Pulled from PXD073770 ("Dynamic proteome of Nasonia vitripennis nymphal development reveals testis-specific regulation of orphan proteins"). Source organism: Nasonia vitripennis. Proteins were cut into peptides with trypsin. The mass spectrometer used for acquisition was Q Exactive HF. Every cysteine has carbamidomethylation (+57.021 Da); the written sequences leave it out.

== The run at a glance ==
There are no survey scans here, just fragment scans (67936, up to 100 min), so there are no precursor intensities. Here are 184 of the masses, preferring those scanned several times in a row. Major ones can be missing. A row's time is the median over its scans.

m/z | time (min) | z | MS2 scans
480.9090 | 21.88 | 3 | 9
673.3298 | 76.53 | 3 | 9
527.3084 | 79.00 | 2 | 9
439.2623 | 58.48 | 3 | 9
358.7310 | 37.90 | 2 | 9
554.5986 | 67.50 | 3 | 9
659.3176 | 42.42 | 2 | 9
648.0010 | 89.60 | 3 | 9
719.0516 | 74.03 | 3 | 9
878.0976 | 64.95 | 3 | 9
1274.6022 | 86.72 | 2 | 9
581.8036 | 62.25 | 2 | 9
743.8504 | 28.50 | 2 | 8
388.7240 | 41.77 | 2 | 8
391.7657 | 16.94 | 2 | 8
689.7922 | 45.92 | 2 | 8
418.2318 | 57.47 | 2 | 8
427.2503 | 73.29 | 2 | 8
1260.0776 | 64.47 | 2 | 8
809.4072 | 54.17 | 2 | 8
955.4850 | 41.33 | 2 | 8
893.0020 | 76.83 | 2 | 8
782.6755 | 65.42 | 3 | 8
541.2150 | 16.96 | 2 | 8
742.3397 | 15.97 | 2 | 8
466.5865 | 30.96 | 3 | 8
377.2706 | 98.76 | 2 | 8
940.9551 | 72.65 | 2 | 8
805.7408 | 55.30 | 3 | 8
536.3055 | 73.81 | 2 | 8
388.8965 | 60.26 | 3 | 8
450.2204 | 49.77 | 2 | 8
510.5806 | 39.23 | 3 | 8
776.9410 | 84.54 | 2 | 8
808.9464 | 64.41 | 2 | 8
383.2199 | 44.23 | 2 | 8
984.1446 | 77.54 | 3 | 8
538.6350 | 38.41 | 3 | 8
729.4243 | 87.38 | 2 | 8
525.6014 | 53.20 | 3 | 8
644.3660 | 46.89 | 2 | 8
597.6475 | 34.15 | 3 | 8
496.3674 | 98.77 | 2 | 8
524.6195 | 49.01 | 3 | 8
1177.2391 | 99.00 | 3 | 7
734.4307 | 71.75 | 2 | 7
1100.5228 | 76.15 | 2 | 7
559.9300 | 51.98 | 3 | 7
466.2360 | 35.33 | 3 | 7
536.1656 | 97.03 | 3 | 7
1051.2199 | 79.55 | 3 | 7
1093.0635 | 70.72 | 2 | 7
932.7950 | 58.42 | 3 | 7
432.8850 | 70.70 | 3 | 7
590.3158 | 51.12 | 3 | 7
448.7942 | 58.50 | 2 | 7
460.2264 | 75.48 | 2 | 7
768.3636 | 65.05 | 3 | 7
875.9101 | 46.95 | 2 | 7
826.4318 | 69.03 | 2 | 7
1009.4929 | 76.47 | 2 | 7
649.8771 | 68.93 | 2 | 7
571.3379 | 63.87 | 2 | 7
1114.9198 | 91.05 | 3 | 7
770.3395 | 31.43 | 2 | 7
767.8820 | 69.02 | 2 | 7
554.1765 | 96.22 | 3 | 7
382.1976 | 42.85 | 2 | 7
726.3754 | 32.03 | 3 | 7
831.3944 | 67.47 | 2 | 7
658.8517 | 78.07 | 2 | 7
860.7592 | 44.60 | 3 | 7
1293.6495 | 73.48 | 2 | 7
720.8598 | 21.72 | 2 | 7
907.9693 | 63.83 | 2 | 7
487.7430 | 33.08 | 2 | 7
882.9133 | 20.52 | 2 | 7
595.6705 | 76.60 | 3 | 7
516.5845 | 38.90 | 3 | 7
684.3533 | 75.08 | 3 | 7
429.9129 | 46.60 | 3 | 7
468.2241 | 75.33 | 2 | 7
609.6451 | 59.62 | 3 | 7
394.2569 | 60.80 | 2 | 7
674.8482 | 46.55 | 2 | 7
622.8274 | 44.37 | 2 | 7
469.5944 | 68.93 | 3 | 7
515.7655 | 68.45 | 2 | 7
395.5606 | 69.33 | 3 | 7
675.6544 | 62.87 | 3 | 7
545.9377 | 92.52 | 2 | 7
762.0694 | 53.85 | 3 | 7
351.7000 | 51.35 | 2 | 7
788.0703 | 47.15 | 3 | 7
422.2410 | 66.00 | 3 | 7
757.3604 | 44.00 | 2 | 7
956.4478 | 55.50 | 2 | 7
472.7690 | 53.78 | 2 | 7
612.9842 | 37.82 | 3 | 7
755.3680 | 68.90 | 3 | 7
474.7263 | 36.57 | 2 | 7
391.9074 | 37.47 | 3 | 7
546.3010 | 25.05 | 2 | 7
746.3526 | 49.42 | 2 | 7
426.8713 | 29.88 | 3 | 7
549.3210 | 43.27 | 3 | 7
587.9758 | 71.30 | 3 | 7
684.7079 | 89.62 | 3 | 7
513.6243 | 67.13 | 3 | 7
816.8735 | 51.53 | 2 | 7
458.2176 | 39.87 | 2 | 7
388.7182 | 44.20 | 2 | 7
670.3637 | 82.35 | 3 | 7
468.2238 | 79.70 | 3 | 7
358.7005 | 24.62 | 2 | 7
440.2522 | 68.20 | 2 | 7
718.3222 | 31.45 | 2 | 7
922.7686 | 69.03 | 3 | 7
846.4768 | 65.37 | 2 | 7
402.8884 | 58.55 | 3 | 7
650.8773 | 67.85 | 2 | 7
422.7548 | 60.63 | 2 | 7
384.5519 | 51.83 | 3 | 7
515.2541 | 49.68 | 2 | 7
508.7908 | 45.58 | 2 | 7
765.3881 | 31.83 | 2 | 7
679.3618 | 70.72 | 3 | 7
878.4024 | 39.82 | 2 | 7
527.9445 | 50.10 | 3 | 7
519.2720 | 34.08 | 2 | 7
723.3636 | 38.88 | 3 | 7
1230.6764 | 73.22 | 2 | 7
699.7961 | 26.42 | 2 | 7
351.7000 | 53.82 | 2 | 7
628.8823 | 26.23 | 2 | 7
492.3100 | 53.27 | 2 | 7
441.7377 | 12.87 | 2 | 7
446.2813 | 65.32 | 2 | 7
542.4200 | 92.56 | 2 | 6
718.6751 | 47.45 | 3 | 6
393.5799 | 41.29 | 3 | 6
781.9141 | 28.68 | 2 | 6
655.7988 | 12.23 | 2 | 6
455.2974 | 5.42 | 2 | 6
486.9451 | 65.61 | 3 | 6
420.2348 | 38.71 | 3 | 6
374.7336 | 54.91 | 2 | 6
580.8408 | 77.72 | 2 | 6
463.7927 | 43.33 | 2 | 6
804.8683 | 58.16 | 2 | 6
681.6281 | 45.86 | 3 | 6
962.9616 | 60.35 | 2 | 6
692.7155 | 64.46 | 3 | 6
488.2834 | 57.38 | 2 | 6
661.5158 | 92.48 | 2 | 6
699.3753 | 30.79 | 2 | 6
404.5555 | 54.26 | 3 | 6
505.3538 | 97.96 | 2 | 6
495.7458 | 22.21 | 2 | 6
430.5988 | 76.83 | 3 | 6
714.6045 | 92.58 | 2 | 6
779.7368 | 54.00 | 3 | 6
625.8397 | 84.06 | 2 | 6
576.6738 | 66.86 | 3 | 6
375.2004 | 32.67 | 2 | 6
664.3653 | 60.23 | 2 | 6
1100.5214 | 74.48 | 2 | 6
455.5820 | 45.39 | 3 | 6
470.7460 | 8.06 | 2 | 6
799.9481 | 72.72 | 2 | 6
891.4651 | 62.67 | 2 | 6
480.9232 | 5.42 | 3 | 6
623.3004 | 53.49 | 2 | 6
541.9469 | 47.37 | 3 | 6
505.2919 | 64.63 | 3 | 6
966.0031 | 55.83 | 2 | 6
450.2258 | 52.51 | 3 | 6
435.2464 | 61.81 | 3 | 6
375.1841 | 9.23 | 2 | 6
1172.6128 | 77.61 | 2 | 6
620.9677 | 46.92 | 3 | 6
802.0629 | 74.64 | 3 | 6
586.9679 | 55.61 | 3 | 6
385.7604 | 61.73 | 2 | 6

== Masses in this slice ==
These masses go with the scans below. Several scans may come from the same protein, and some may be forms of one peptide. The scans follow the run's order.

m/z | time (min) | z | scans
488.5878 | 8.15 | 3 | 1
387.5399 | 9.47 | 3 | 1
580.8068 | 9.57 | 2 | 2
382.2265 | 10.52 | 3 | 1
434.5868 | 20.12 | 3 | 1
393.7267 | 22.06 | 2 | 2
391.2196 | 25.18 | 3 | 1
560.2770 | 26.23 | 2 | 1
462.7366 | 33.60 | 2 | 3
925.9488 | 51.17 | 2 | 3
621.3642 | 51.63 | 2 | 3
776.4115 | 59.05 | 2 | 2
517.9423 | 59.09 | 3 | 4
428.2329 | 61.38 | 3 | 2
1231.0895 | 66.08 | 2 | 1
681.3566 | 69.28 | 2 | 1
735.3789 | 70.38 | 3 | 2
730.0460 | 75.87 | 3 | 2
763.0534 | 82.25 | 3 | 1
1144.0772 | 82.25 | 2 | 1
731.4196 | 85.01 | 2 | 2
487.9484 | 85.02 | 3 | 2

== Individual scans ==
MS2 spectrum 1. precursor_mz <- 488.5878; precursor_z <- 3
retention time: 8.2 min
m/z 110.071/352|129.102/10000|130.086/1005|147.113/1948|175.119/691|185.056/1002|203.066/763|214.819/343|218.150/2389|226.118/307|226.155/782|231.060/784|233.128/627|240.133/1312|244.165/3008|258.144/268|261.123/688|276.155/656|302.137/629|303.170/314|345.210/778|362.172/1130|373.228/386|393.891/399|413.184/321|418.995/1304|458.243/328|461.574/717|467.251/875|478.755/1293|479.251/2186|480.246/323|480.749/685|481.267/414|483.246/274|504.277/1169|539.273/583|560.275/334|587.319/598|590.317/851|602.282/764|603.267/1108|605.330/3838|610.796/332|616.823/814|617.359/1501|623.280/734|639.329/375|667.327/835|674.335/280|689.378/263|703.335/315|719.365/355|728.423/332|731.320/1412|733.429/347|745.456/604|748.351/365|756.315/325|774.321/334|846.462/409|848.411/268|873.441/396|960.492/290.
Proposed peptide: M(ox)RANNQKPYTPK
How sure: very strong, 99%
Explained peaks: y1-H2O = 129.102 | y5 = 605.330 | y2 = 244.165 | y1 = 147.113 | b6 = 731.320 | internal PYT = 362.172 | b5 = 603.267 | y1-NH3 = 130.086 | precursor-CH4SO³⁺ = 467.251 | b6-CH4SO = 667.327 | y2-H2O = 226.155 | y3 = 345.210 | b10-NH3²⁺ = 602.282 | b5²⁺ = 302.137 | y5-H2O = 587.319 | y6 = 733.429 | b9²⁺ = 560.275 | b10²⁺ = 610.796 | a6 = 703.335 | y5²⁺ = 303.170

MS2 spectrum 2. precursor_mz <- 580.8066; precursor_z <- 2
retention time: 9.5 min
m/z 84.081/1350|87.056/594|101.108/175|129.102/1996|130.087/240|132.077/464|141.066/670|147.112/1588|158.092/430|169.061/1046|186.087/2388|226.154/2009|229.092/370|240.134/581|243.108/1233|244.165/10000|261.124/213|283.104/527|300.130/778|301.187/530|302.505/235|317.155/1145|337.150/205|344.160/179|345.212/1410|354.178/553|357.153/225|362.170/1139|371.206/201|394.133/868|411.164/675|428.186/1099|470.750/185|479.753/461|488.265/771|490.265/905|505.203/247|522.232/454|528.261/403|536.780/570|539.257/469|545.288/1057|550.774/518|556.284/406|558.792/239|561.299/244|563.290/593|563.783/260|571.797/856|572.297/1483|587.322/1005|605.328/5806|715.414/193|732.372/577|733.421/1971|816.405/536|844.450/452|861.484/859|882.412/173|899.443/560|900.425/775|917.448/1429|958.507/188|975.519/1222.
Against scan 1, the neutral mass is about 303.14 Da lighter. The peaks in common include scan 1's y1, y2, y3, y5 and y6. Shifted by that mass: scan 1's b5 to 300.130 (b3 here), b6 to 428.186 (b4 here).
Proposed peptide: ANNQKPYTPK
How sure: very strong, 99%
Explained peaks: y2 = 244.165 | y5 = 605.328 | b2 = 186.087 | y2-H2O = 226.154 | y1-H2O = 129.102 | y6 = 733.421 | y1 = 147.112 | precursor-NH3²⁺ = 572.297 | b8 = 917.448 | y3 = 345.212 | imm. K-NH3 = 84.081 | internal NQ = 243.108 | y8 = 975.519 | internal PYT = 362.170 | b4 = 428.186 | y9²⁺ = 545.288 | b2-NH3 = 169.061 | y5-H2O = 587.322 | y4-H2O = 490.265 | y7 = 861.484 | precursor-H2O²⁺ = 571.797 | b3 = 300.130 | b8-NH3 = 900.425 | y8²⁺ = 488.265 | b4-NH3 = 411.164 | imm. N = 87.056 | y9-NH3²⁺ = 536.780 | b8-H2O = 899.443 | b7 = 816.405 | b3-NH3 = 283.104 | b5-NH3 = 539.257 | y8-NH3²⁺ = 479.753 | y7-NH3 = 844.450 | a2 = 158.092 | b5 = 556.284 | internal NN = 229.092 | y1-NH3 = 130.087 | internal NNQ = 357.153 | internal PY = 261.124 | internal NQK = 371.206 | y6-H2O = 715.414 | y8-NH3 = 958.507 | internal PYT-H2O = 344.160 | imm. K = 101.108

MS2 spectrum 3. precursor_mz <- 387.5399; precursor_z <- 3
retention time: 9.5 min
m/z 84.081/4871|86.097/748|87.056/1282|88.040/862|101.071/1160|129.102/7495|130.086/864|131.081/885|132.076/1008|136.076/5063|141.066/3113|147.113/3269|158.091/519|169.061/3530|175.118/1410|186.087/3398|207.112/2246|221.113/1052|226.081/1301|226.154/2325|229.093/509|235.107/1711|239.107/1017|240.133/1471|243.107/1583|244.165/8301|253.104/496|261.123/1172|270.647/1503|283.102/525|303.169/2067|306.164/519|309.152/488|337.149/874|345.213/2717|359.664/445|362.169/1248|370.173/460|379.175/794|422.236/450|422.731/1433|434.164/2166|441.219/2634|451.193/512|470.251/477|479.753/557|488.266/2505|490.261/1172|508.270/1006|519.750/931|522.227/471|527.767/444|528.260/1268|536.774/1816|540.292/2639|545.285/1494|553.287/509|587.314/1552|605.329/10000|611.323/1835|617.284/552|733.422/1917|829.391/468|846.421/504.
Same neutral mass as scan 2, at another charge and at about the same time. The peaks in common include scan 2's b2, y1, y2, y3, y5, y6, y8²⁺ and y9²⁺.
Proposed peptide: ANNQKPYTPK
How sure: very strong, 99%
Explained peaks: y5 = 605.329 | y2 = 244.165 | y1-H2O = 129.102 | imm. Y = 136.076 | imm. K-NH3 = 84.081 | b2-NH3 = 169.061 | b2 = 186.087 | y1 = 147.113 | y3 = 345.213 | y8²⁺ = 488.266 | y2-H2O = 226.154 | y5²⁺ = 303.169 | y6 = 733.422 | y9-NH3²⁺ = 536.774 | internal NQ = 243.107 | y5-H2O = 587.314 | y9²⁺ = 545.285 | y7-NH3²⁺ = 422.731 | imm. N = 87.056 | internal PYT = 362.169 | internal PY = 261.123 | y4-H2O = 490.261 | imm. Q = 101.071 | y1-NH3 = 130.086 | y8-NH3²⁺ = 479.753 | b3-NH3 = 283.102 | a2 = 158.091 | internal NN = 229.093 | y7-H2O²⁺ = 422.236

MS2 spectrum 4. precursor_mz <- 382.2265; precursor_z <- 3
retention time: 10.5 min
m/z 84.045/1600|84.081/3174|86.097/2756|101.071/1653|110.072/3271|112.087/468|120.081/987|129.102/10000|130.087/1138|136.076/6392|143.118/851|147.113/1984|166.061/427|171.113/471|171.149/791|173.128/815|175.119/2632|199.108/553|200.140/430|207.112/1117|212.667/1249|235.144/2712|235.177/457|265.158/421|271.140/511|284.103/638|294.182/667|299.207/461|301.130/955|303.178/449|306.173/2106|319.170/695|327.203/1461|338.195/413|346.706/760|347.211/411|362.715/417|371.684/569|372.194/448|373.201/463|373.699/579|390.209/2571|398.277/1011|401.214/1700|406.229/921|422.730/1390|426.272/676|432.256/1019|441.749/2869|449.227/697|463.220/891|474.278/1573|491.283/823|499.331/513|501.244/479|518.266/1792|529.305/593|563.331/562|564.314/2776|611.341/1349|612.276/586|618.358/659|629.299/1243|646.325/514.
Proposed peptide: VKAVVQQSQR via the M+2 peak
How sure: very strong, 99%
Explained peaks: imm. K-NH3 = 84.081 | y1 = 175.119 | y3 = 390.209 | y4 = 518.266 | imm. Q = 101.071 | imm. Q-NH3 = 84.045 | y7²⁺ = 422.730 | y5-NH3 = 629.299 | b4 = 398.277 | y6²⁺+i = 373.699 | y5 = 646.325 | y4-NH3 = 501.244 | imm. R-NH3 = 112.087 | y6²⁺ = 373.201 | b3 = 299.207 | y2 = 303.178 | y3-H2O = 372.194

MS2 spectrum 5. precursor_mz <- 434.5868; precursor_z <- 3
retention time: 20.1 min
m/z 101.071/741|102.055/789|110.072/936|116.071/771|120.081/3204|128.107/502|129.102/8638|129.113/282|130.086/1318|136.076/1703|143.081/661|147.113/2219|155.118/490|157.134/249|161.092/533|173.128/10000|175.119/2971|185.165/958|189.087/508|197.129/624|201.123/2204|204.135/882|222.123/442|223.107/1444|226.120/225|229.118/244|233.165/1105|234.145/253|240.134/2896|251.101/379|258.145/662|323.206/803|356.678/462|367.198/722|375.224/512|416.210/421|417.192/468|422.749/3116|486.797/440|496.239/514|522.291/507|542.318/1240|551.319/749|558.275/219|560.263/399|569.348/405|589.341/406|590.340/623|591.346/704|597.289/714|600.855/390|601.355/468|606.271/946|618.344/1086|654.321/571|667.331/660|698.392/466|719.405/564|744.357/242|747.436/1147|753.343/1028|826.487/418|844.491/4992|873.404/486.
Proposed peptide: TVEKPPKFVEK
How sure: very strong, 99%
Explained peaks: a2 = 173.128 | y1-H2O = 129.102 | y7 = 844.491 | imm. F = 120.081 | y7²⁺ = 422.749 | y1 = 147.113 | b2 = 201.123 | y1-NH3 = 130.086 | y9-H2O²⁺ = 542.318 | y6 = 747.436 | internal KPP = 323.206 | imm. E = 102.055 | y9²⁺ = 551.319 | y2-H2O = 258.145 | y3 = 375.224 | y4 = 522.291 | y10²⁺+i = 601.355 | y8²⁺ = 486.797 | y7-H2O = 826.487 | y10²⁺ = 600.855 | internal VE = 229.118

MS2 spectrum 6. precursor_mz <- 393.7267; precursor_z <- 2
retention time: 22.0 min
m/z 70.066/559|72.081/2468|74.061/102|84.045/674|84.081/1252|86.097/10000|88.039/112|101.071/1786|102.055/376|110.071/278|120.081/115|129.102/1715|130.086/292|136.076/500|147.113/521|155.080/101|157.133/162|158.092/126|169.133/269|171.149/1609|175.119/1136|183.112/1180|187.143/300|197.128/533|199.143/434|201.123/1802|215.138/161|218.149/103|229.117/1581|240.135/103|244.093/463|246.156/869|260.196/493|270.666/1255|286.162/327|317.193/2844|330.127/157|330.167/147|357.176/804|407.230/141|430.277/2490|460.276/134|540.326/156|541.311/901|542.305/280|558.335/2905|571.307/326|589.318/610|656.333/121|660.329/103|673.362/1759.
Proposed peptide: LDQLAAR
How sure: very strong, 99%
Explained peaks: imm. L/I = 86.097 | y5 = 558.335 | y3 = 317.193 | y4 = 430.277 | a2 = 201.123 | imm. Q = 101.071 | y6 = 673.362 | b2 = 229.117 | y1 = 175.119 | y5-NH3 = 541.311 | y2 = 246.156 | b3 = 357.176 | imm. Q-NH3 = 84.045 | internal DQ = 244.093 | y1-NH3 = 158.092 | y6-NH3 = 656.333 | imm. D = 88.039

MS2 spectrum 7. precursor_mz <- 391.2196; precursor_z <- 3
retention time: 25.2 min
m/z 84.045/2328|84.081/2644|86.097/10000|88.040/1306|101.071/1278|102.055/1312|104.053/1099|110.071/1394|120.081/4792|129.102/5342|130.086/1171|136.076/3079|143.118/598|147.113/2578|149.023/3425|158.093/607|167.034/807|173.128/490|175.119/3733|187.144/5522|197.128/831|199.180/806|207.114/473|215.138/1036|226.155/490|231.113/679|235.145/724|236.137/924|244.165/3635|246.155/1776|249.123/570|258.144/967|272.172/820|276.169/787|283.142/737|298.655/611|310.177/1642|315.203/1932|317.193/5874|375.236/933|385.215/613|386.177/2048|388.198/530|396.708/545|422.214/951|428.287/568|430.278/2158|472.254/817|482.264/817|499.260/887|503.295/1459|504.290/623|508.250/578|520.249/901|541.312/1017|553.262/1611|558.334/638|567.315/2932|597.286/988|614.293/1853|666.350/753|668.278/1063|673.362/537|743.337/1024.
Relative to scan 6, the neutral mass is about 385.20 Da heavier. Shared peaks include that scan's y1, y2, y3, y4, y5 and y6.
Proposed peptide: QEKLDQLAAR
How sure: very strong, 99%
Explained peaks: imm. L/I = 86.097 | y3 = 317.193 | y1 = 175.119 | imm. K-NH3 = 84.081 | imm. E-H2O = 84.045 | y4 = 430.278 | y2 = 246.155 | imm. E = 102.055 | imm. D = 88.040 | a1 = 101.071 | y5-NH3 = 541.312 | b5-NH3 = 597.286 | b9²⁺ = 499.260 | b4-NH3 = 482.264 | y5 = 558.334 | precursor-H2O³⁺ = 385.215 | b5-H2O²⁺ = 298.655 | y1-NH3 = 158.093 | y6 = 673.362

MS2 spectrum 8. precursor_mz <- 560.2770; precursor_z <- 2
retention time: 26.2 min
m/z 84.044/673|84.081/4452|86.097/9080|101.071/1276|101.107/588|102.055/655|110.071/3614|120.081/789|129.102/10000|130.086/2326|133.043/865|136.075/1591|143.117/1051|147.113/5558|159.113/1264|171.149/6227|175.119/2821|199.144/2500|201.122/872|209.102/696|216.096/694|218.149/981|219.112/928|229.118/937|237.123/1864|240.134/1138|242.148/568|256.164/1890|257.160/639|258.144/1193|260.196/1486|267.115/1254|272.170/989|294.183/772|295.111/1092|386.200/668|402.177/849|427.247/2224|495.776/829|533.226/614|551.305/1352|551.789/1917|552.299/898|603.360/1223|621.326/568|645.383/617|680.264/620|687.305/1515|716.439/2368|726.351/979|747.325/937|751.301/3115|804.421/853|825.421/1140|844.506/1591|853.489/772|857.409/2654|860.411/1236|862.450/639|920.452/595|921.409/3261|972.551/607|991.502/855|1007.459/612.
Proposed peptide: VVGIAM(ox)ENDR
How sure: very strong, 99%
Explained peaks: imm. L/I = 86.097 | a2 = 171.149 | y8 = 921.409 | y6 = 751.301 | y1 = 175.119 | y8-CH4SO = 857.409 | b2 = 199.144 | b3 = 256.164 | y6-CH4SO = 687.305 | imm. E-H2O = 84.044 | imm. E = 102.055 | y5 = 680.264 | y4 = 533.226 | internal GIA = 242.148

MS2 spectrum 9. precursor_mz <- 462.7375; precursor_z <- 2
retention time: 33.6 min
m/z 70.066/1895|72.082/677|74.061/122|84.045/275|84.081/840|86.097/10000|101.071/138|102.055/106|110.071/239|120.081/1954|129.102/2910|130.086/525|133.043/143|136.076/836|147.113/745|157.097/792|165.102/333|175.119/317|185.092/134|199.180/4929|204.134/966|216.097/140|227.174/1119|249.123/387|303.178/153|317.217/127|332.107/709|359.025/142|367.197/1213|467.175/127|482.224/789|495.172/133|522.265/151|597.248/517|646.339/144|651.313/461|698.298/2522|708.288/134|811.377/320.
Proposed peptide: LLTDDYGK
How sure: very strong, 99%
Explained peaks: imm. L/I = 86.097 | a2 = 199.180 | y1-H2O = 129.102 | y6 = 698.298 | y3 = 367.197 | b2 = 227.174 | y2 = 204.134 | imm. K-NH3 = 84.081 | imm. Y = 136.076 | y4 = 482.224 | y1 = 147.113 | internal TDD = 332.107 | y1-NH3 = 130.086 | y5 = 597.248 | y7 = 811.377 | internal TDDY = 495.172 | imm. T = 74.061

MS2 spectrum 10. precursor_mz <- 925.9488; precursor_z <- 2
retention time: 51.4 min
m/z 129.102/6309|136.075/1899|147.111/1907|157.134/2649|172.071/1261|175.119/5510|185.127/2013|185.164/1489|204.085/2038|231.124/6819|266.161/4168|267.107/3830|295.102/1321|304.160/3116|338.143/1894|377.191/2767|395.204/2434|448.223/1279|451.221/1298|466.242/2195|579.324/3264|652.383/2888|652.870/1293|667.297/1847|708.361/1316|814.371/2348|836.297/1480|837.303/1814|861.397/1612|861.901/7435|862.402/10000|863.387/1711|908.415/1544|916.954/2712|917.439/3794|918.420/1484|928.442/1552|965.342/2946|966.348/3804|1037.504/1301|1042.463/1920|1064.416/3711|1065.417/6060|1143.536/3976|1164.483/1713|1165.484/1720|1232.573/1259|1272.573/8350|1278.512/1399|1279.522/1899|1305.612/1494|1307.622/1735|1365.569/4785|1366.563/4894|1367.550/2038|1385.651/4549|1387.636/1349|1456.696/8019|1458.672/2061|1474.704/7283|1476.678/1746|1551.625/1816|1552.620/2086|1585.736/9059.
Proposed peptide: KHEAIETDIFAYEER
How sure: very strong, 99%
Explained peaks: y14²⁺+i = 862.402 | y13 = 1585.736 | y10 = 1272.573 | y12 = 1456.696 | y14²⁺ = 861.901 | y1 = 175.119 | y11 = 1385.651 | b2 = 266.161 | y9 = 1143.536 | internal HE = 267.107 | precursor-NH3²⁺ = 917.439 | b5 = 579.324 | y2 = 304.160 | b3-H2O = 377.191 | internal AI-CO = 157.134 | b3 = 395.204 | y6 = 814.371 | b4 = 466.242 | internal AI = 185.127 | imm. Y = 136.075 | internal HEA = 338.143 | y5 = 667.297 | b6 = 708.361

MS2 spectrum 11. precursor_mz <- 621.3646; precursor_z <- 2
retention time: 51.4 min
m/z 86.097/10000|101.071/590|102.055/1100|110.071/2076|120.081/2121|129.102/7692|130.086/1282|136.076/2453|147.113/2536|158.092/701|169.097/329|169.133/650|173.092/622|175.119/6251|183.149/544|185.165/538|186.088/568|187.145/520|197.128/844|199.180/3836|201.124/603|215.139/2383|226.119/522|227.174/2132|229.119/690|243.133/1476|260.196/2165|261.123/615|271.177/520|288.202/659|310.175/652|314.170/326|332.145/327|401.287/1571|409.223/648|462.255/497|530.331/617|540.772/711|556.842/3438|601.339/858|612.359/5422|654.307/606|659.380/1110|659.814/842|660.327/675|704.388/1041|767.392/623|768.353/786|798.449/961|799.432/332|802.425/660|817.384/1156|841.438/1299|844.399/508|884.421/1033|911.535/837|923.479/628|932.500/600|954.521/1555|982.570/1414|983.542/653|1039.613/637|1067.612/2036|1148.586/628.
Proposed peptide: ELALREELIR
How sure: very strong, 99%
Explained peaks: imm. L/I = 86.097 | y1 = 175.119 | precursor-H2O²⁺ = 612.359 | internal LI-CO = 199.180 | y9²⁺ = 556.842 | a2 = 215.139 | internal LI = 227.174 | b9 = 1067.612 | y3 = 401.287 | b8 = 954.521 | b2 = 243.133 | y8-NH3 = 982.570 | b7 = 841.438 | a1 = 102.055 | y6-NH3 = 798.449 | y7-NH3 = 911.535 | y1-NH3 = 158.092 | y2 = 288.202 | a9 = 1039.613 | y4 = 530.331 | y2-NH3 = 271.177 | b3 = 314.170
Probable second peptide in the scan: KMVELITDEVNKSDLK/3 at m/z 621.34, with y1 = 147.113 | y2 = 260.196 | y4 = 462.255 | b5 = 601.339 | y6 = 704.388 | y8 = 932.500

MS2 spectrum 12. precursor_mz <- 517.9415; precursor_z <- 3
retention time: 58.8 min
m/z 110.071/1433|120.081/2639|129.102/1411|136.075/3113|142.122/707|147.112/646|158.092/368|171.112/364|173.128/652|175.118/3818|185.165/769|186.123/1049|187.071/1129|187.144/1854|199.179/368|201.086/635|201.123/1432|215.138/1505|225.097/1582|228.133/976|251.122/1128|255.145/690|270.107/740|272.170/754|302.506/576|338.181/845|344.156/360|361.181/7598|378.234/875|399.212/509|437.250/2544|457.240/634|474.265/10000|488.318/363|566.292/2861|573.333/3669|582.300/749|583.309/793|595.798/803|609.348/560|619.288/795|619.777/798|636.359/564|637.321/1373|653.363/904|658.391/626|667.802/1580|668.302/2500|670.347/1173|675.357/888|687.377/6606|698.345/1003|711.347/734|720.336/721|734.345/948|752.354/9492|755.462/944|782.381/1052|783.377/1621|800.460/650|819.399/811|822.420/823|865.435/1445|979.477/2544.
Proposed peptide: HSLVEADINVLGER
How sure: very strong, 99%
Explained peaks: y4 = 474.265 | b7 = 752.354 | y3 = 361.181 | y6 = 687.377 | y1 = 175.118 | y5 = 573.333 | b5 = 566.292 | b4 = 437.250 | b9 = 979.477 | b2 = 225.097 | b8 = 865.435 | imm. H = 110.071 | internal SL = 201.123 | b6 = 637.321 | y6-NH3 = 670.347 | internal AD = 187.071 | internal IN = 228.133 | b7-H2O = 734.345 | b3 = 338.181 | internal SL-CO = 173.128 | y7 = 800.460 | internal EA = 201.086 | y4-NH3 = 457.240 | y1-NH3 = 158.092 | internal LG = 171.112 | y3-NH3 = 344.156

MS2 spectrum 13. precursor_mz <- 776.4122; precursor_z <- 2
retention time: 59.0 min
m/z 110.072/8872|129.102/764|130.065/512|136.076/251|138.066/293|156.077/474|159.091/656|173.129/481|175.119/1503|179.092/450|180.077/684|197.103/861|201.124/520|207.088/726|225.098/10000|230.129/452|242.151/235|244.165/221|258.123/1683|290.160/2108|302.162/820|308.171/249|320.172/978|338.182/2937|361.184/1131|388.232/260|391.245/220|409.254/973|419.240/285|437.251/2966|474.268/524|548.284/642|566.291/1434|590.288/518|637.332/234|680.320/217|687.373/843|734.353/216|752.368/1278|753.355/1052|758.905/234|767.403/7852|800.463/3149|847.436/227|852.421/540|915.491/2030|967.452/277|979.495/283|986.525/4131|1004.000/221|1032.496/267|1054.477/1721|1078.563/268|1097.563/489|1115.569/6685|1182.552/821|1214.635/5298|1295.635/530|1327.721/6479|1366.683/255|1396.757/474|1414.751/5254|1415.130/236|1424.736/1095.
Same neutral mass as scan 12, in a different charge state and at about the same time. Shared peaks include scan 12's b5, b6, b9, y1, y3, y4, y6 and y7.
Proposed peptide: HSLVEADINVLGER
How sure: very strong, 99%
Explained peaks: b2 = 225.098 | imm. H = 110.072 | precursor-H2O²⁺ = 767.403 | y10 = 1115.569 | y12 = 1327.721 | y11 = 1214.635 | y13 = 1414.751 | y9 = 986.525 | y7 = 800.463 | b4 = 437.251 | b3 = 338.182 | y8 = 915.491 | y1 = 175.119 | b5 = 566.291 | y3 = 361.184 | b3-H2O = 320.172 | a4 = 409.254 | a2 = 197.103 | y6 = 687.373 | b2-H2O = 207.088 | b5-H2O = 548.284 | y4 = 474.268 | internal SL = 201.124 | y10-H2O = 1097.563 | internal SL-CO = 173.129 | y13-H2O = 1396.757 | b4-H2O = 419.240 | b9 = 979.495 | b10 = 1078.563 | b6 = 637.332 | b8-H2O = 847.436 | b7-H2O = 734.353
Probable second peptide in the scan: WAIQSDVYSDNVR/2 at m/z 776.87, with b2 = 258.123 | y3 = 388.232 | y5 = 590.288 | y6 = 753.355 | y7 = 852.421 | y8 = 967.452 | y9 = 1054.477

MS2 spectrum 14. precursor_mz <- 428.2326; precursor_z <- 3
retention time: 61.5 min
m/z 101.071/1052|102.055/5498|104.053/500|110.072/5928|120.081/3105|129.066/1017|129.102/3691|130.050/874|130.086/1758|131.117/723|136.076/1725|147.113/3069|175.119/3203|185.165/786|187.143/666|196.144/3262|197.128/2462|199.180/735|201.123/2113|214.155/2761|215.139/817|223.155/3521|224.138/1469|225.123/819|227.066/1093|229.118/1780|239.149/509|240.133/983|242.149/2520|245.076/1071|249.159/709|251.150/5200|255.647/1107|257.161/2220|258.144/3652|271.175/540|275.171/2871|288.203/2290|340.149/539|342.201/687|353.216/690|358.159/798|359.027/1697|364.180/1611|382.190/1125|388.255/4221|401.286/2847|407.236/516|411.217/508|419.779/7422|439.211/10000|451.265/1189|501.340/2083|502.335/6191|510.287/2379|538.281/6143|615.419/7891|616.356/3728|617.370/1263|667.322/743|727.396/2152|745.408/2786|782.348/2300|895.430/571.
Proposed peptide: HLMGVEDLLQK
How sure: very strong, 99%
Explained peaks: b4 = 439.211 | b5 = 538.281 | imm. H = 110.072 | imm. E = 102.055 | b2 = 251.150 | y3 = 388.255 | y1-H2O = 129.102 | y2-NH3 = 258.144 | a2 = 223.155 | y1 = 147.113 | y2 = 275.171 | y6 = 745.408 | internal LQ-CO = 214.155 | internal LQ = 242.149 | a5 = 510.287 | b7 = 782.348 | y2-H2O = 257.161 | y6-H2O = 727.396 | internal VE-CO = 201.123 | y4 = 501.340 | internal VE = 229.118 | y1-NH3 = 130.086 | b3-H2O = 364.180 | b3 = 382.190 | internal ED-H2O = 227.066 | internal ED = 245.076 | imm. Q = 101.071 | internal EDL = 358.159 | b6 = 667.322 | internal DLL = 342.201 | b8 = 895.430 | internal EDL-H2O = 340.149 | a4 = 411.217 | imm. M = 104.053

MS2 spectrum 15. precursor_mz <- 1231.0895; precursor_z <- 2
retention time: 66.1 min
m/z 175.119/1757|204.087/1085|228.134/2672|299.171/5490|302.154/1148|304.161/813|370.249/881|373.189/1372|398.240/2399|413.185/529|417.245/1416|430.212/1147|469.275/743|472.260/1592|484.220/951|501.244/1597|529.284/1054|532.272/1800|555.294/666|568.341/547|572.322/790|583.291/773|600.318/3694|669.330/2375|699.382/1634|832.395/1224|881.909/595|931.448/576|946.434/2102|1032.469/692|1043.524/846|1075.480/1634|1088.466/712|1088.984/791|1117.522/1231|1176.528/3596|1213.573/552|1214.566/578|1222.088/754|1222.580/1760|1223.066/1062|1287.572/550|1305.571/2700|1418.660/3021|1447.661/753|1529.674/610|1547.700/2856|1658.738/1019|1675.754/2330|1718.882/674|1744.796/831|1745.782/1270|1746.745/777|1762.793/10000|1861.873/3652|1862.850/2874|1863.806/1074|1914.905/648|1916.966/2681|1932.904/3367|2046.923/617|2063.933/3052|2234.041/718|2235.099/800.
Proposed peptide: VQAVMAVSQELETENYHDIER
How sure: very strong, 99%
Explained peaks: y14 = 1762.793 | b3 = 299.171 | b6 = 600.318 | y9 = 1176.528 | y16 = 1932.904 | y17 = 2063.933 | y11 = 1418.660 | y12 = 1547.700 | y10 = 1305.571 | b2 = 228.134 | b4 = 398.240 | y5 = 669.330 | y13 = 1675.754 | y7 = 946.434 | y4 = 532.272 | precursor-NH3²⁺ = 1222.580 | y1 = 175.119 | b7 = 699.382 | y8 = 1075.480 | y3 = 417.245 | internal AVMA = 373.189 | y19²⁺ = 1117.522 | y6 = 832.395 | internal AVM = 302.154 | internal QAVM = 430.212 | b5 = 529.284 | y13-NH3 = 1658.738 | b10 = 1043.524 | y2 = 304.161 | a6 = 572.322 | b6-NH3 = 583.291 | precursor-H2O²⁺ = 1222.088 | y19 = 2234.041 | y17²⁺ = 1032.469 | y17-NH3 = 2046.923 | y12-H2O = 1529.674

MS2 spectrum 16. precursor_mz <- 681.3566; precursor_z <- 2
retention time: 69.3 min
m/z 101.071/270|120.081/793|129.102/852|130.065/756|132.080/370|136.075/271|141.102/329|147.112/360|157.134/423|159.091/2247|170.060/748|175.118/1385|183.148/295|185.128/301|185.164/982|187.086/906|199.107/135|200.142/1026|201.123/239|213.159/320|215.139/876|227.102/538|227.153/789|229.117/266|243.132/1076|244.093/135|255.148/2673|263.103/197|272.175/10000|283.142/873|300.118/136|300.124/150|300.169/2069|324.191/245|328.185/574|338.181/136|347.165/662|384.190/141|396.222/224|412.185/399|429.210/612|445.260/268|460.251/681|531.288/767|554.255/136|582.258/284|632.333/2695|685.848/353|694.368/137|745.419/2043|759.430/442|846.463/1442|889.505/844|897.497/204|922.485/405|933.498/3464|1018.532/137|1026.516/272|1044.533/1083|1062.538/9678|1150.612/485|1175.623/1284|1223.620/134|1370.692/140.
Proposed peptide: WIESTITALGDR
How sure: very strong, 99%
Explained peaks: a2 = 272.175 | y10 = 1062.538 | y9 = 933.498 | y6 = 632.333 | imm. W = 159.091 | b2 = 300.169 | y7 = 745.419 | y8 = 846.463 | y1 = 175.118 | y11 = 1175.623 | y10-H2O = 1044.533 | internal IE = 243.132 | internal TI = 215.139 | y5 = 531.288 | y4 = 460.251 | y3 = 347.165 | b3 = 429.210 | internal AL-CO = 157.134 | internal AL = 185.128

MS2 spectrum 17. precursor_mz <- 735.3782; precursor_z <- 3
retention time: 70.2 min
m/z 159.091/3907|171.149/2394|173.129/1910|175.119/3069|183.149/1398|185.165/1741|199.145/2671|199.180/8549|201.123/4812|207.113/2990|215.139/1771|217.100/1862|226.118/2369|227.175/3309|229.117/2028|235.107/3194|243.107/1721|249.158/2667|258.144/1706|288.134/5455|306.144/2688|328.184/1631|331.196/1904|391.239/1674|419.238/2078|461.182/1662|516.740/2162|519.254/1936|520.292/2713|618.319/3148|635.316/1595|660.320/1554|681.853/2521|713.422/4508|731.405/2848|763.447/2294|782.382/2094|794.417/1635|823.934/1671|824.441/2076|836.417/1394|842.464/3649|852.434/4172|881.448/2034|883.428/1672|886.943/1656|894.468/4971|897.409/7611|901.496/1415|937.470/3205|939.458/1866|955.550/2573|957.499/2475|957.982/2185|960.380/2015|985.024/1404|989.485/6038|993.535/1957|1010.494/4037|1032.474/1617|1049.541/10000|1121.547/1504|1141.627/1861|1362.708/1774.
Proposed peptide: LLTDDYGKHLM(ox)GVEDLLQK
How sure: weak, 60%
Other contenders: another sequence or form (weak, 40%)
Explained peaks: a2 = 199.180 | y17²⁺ = 989.485 | b2 = 227.175 | y14²⁺+i = 824.441 | y15²⁺ = 881.448 | y2-NH3 = 258.144 | y14²⁺ = 823.934 | y8 = 901.496

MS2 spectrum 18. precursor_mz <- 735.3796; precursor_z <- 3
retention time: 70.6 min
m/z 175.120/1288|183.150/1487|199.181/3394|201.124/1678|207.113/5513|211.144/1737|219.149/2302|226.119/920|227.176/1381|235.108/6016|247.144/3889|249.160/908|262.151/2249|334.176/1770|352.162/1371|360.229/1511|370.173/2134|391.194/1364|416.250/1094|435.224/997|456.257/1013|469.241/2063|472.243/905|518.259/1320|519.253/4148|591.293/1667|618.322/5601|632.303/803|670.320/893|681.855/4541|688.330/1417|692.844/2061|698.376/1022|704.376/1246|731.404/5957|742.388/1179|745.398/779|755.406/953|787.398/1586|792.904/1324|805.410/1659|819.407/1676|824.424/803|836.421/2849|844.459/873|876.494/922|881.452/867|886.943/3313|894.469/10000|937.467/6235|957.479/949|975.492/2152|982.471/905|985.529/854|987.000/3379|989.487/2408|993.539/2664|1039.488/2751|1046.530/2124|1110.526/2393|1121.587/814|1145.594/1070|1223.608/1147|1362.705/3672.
Proposed peptide: LLTDDYGKHLM(ox)GVEDLLQK
How sure: weak, 60%
Other contenders: another sequence or form (weak, 40%)
Explained peaks: a2 = 199.181 | y17²⁺ = 989.487 | b2 = 227.176 | y13²⁺ = 742.388 | y17-CH4SO²⁺ = 957.479 | y15²⁺ = 881.452 | y6 = 745.398

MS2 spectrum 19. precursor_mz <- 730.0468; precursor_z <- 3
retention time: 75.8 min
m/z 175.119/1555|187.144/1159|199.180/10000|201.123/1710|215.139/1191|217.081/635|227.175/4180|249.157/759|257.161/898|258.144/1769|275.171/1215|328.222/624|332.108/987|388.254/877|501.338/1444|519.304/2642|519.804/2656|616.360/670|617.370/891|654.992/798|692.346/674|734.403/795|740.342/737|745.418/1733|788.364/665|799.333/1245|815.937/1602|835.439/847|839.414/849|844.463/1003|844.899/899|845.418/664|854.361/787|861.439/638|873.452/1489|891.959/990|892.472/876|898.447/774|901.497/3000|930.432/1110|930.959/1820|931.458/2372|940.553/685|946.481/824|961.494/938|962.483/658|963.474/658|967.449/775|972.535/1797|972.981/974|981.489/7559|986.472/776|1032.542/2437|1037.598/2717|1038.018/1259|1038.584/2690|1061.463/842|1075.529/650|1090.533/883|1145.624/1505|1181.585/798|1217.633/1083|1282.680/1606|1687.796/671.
Against scan 14, the neutral mass is about 905.44 Da heavier. Recurring here: scan 14's y2, y3, y4 and y6. Shifted by that mass: scan 14's b7 to 1687.796 (b15 here).
Proposed peptide: LLTDDYGKHLMGVEDLLQK
How sure: very strong, 99%
Explained peaks: a2 = 199.180 | y17²⁺ = 981.489 | b2 = 227.175 | y8 = 901.497 | y9 = 1032.542 | y16²⁺+i = 931.458 | y16²⁺ = 930.959 | y2-NH3 = 258.144 | y6 = 745.418 | y11 = 1282.680 | y14²⁺ = 815.937 | y10 = 1145.624 | y15²⁺ = 873.452 | y4 = 501.338 | y18²⁺ = 1038.018 | y2 = 275.171 | internal LT = 215.139 | internal LT-CO = 187.144 | y7 = 844.463 | internal TDD = 332.108 | y17-NH3²⁺ = 972.981 | y2-H2O = 257.161 | y3 = 388.254 | y13²⁺ = 734.403 | b15 = 1687.796 | y5 = 616.360 | internal TD = 217.081 | b3 = 328.222

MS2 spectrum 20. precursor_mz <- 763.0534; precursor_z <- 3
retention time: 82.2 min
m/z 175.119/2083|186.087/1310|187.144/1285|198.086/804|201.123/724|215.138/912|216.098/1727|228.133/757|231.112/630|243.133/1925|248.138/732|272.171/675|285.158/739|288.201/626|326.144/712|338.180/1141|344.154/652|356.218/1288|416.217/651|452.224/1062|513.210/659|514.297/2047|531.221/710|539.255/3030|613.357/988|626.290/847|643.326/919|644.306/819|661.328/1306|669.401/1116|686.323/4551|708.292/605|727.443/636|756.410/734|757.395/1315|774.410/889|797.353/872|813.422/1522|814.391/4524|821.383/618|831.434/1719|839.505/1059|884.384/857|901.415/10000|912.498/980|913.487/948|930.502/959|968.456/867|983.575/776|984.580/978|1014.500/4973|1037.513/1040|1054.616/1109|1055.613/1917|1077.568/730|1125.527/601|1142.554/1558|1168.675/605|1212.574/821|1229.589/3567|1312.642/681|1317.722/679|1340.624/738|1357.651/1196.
Proposed peptide: QFANSLLGVQSQLSQFSNYR
How sure: very strong, 99%
Explained peaks: y7 = 901.415 | y8 = 1014.500 | y5 = 686.323 | y6 = 814.391 | y10 = 1229.589 | y4 = 539.255 | y1 = 175.119 | internal QS = 216.098 | b8 = 831.434 | y9 = 1142.554 | b8-H2O = 813.422 | b7-NH3 = 757.395 | internal AN = 186.087 | b6 = 661.328 | y11 = 1357.651 | y2 = 338.180 | y3 = 452.224 | b9-H2O = 912.498 | b9 = 930.502 | b6-H2O = 643.326 | b7 = 774.410 | y6-NH3 = 797.353 | y7-NH3 = 884.384 | y10-NH3 = 1212.574 | b6-NH3 = 644.306 | internal QS-H2O = 198.086 | internal VQ = 228.133 | y11-NH3 = 1340.624 | b7-H2O = 756.410 | a2 = 248.138 | internal SL = 201.123 | internal QSQ-H2O = 326.144 | b5-NH3 = 531.221 | internal QSQ = 344.154 | y9-NH3 = 1125.527

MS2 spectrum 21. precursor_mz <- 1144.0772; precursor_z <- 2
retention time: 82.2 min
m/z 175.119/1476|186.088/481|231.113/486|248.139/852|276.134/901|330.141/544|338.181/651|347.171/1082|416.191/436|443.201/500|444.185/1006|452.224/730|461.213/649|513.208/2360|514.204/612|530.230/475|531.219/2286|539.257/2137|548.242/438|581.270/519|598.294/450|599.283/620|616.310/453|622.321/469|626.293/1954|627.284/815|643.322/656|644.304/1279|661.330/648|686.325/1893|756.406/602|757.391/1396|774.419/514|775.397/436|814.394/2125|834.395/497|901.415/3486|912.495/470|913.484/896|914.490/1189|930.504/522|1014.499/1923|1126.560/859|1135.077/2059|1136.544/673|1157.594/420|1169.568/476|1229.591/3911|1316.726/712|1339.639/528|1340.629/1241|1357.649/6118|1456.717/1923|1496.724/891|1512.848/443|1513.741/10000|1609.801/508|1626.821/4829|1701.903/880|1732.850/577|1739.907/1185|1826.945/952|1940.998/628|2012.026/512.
Same neutral mass as scan 20, at another charge and at about the same time. Shared peaks include scan 20's y2, y3, y4, y5, y7, y8, y10 and y11.
Proposed peptide: QFANSLLGVQSQLSQFSNYR
How sure: very strong, 99%
Explained peaks: y13 = 1513.741 | y11 = 1357.649 | y14 = 1626.821 | y10 = 1229.591 | y7 = 901.415 | b5-NH3 = 531.219 | y4 = 539.257 | precursor-H2O²⁺ = 1135.077 | y8 = 1014.499 | y12 = 1456.717 | y5 = 686.325 | y1 = 175.119 | b7-NH3 = 757.391 | b6-NH3 = 644.304 | y11-NH3 = 1340.629 | y15 = 1739.907 | b3 = 347.171 | b4-NH3 = 444.185 | y16 = 1826.945 | b2 = 276.134 | b9-NH3 = 913.484 | y13-NH3 = 1496.724 | a2 = 248.139 | y3 = 452.224 | b6-H2O = 643.322 | y2 = 338.181 | b4 = 461.213 | b6 = 661.330 | y17 = 1940.998 | b7-H2O = 756.406 | b3-NH3 = 330.141 | y11-H2O = 1339.639 | b9 = 930.504 | b7 = 774.419 | y18 = 2012.026 | y14-NH3 = 1609.801 | b4-H2O = 443.201 | internal AN = 186.088 | b5-H2O = 530.230 | b9-H2O = 912.495 | b5 = 548.242

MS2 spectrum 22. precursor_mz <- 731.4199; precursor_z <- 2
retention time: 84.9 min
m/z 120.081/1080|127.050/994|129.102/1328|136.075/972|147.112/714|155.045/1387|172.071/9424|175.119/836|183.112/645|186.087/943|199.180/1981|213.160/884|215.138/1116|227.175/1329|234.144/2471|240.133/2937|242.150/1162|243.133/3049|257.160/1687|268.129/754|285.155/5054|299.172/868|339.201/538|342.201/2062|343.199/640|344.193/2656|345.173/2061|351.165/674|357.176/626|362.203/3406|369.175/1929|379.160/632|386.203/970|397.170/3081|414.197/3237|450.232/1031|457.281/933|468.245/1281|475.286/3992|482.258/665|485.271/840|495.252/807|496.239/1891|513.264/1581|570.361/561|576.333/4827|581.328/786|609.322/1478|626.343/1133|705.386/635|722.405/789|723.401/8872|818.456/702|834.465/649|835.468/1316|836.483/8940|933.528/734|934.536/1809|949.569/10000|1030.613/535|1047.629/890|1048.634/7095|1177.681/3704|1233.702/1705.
Proposed peptide: GNLEVLLFTLQSK
How sure: very strong, 99%
Explained peaks: y8 = 949.569 | b2 = 172.071 | y7 = 836.483 | y6 = 723.401 | y9 = 1048.634 | b3 = 285.155 | y5 = 576.333 | y4 = 475.286 | y10 = 1177.681 | y3 = 362.203 | b4 = 414.197 | b4-NH3 = 397.170 | internal LE = 243.133 | y3-H2O = 344.193 | y2 = 234.144 | internal LEV = 342.201 | y3-NH3 = 345.173 | internal LL-CO = 199.180 | b5-NH3 = 496.239 | a3 = 257.160 | b5 = 513.264 | b6-NH3 = 609.322 | b2-NH3 = 155.045 | internal LL = 227.175 | y1-H2O = 129.102 | internal LQ = 242.150 | b6 = 626.343 | internal TL = 215.138 | imm. F = 120.081 | a4 = 386.203 | internal VL = 213.160 | a5 = 485.271 | b5-H2O = 495.252 | precursor-H2O²⁺ = 722.405 | b3-NH3 = 268.129 | y1 = 147.112 | internal TLQ = 343.199 | y6-H2O = 705.386 | internal NLE = 357.176

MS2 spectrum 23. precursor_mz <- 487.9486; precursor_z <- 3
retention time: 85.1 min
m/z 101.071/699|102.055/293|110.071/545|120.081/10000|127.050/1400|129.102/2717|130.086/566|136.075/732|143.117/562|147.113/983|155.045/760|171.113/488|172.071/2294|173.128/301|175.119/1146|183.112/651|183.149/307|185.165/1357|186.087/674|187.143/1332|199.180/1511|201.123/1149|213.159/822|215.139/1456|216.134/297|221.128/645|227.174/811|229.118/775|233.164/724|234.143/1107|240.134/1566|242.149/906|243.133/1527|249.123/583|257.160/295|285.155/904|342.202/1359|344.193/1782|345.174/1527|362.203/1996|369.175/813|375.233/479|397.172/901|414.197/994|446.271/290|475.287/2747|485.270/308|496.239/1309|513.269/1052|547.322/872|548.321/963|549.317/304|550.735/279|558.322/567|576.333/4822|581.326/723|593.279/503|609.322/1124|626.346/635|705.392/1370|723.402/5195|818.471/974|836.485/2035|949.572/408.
Same neutral mass as scan 22, in a different charge state and at about the same time. The peaks in common include scan 22's y1, y2, y3, y4, y5, y6, y7 and y8.
Proposed peptide: GNLEVLLFTLQSK
How sure: very strong, 99%
Explained peaks: imm. F = 120.081 | y6 = 723.402 | y5 = 576.333 | y4 = 475.287 | y1-H2O = 129.102 | b2 = 172.071 | y7 = 836.485 | y3 = 362.203 | y3-H2O = 344.193 | internal LE = 243.133 | y3-NH3 = 345.174 | internal LL-CO = 199.180 | internal TL = 215.139 | y6-H2O = 705.392 | internal LEV = 342.202 | internal VL-CO = 185.165 | internal TL-CO = 187.143 | b5-NH3 = 496.239 | internal EV-CO = 201.123 | b6-NH3 = 609.322 | y2 = 234.143 | b5 = 513.269 | b4 = 414.197 | y1 = 147.113 | y7-H2O = 818.471 | internal LQ = 242.149 | b3 = 285.155 | b4-NH3 = 397.172 | internal VL = 213.159 | internal LL = 227.174 | internal EV = 229.118 | b2-NH3 = 155.045 | imm. Q = 101.071 | internal FT-CO = 221.128 | b6 = 626.346 | internal FT = 249.123 | y5-H2O = 558.322 | y1-NH3 = 130.086 | y8 = 949.572 | a5 = 485.270 | y2-H2O = 216.134 | a3 = 257.160 | imm. E = 102.055

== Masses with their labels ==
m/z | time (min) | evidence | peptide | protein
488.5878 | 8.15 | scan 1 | M(ox)RANNQKPYTPK | Spectrin beta chain (A0A7M7QK87)
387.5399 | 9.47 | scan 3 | ANNQKPYTPK | Spectrin beta chain (A0A7M7QK87)
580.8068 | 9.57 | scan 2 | ANNQKPYTPK | Spectrin beta chain (A0A7M7QK87)
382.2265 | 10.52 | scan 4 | VKAVVQQSQR via the M+2 peak | Spectrin beta chain (A0A7M7QK87)
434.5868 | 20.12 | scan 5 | TVEKPPKFVEK | Spectrin beta chain (A0A7M7QK87)
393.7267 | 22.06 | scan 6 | LDQLAAR | Spectrin beta chain (A0A7M7QK87)
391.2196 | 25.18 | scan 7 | QEKLDQLAAR | Spectrin beta chain (A0A7M7QK87)
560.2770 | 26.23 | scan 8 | VVGIAM(ox)ENDR | Spectrin beta chain (A0A7M7QK87)
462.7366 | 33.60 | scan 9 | LLTDDYGK | Spectrin beta chain (A0A7M7QK87)
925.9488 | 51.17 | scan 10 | KHEAIETDIFAYEER | Spectrin beta chain (A0A7M7QK87)
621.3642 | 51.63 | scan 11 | ELALREELIR | Spectrin beta chain (A0A7M7QK87)
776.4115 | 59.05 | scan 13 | HSLVEADINVLGER | Spectrin beta chain (A0A7M7QK87)
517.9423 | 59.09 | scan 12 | HSLVEADINVLGER | Spectrin beta chain (A0A7M7QK87)
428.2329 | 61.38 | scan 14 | HLMGVEDLLQK | Spectrin beta chain (A0A7M7QK87)
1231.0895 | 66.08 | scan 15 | VQAVMAVSQELETENYHDIER | Spectrin beta chain (A0A7M7QK87)
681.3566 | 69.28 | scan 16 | WIESTITALGDR | Spectrin beta chain (A0A7M7QK87)
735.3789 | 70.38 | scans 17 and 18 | LLTDDYGKHLM(ox)GVEDLLQK (uncertain) | Spectrin beta chain (A0A7M7QK87), if the peptide is right
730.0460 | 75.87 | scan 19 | LLTDDYGKHLMGVEDLLQK | Spectrin beta chain (A0A7M7QK87)
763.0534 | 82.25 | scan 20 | QFANSLLGVQSQLSQFSNYR | Spectrin beta chain (A0A7M7QK87)
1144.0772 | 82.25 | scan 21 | QFANSLLGVQSQLSQFSNYR | Spectrin beta chain (A0A7M7QK87)
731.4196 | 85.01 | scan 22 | GNLEVLLFTLQSK | Spectrin beta chain (A0A7M7QK87)
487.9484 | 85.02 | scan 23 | GNLEVLLFTLQSK | Spectrin beta chain (A0A7M7QK87)

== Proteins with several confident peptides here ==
- Scans 1, 2, 3, 4, 5, 6, 7, 8, 9, 10, 11, 12, 13, 14, 15, 16, 19, 20, 21, 22 and 23: 17 peptides of Spectrin beta chain (A0A7M7QK87). These scans cover residues 289-298, 313-380, 403-422, 459-494 and 547-589 of its 2313 residues. Scans 17 and 18 may belong here too.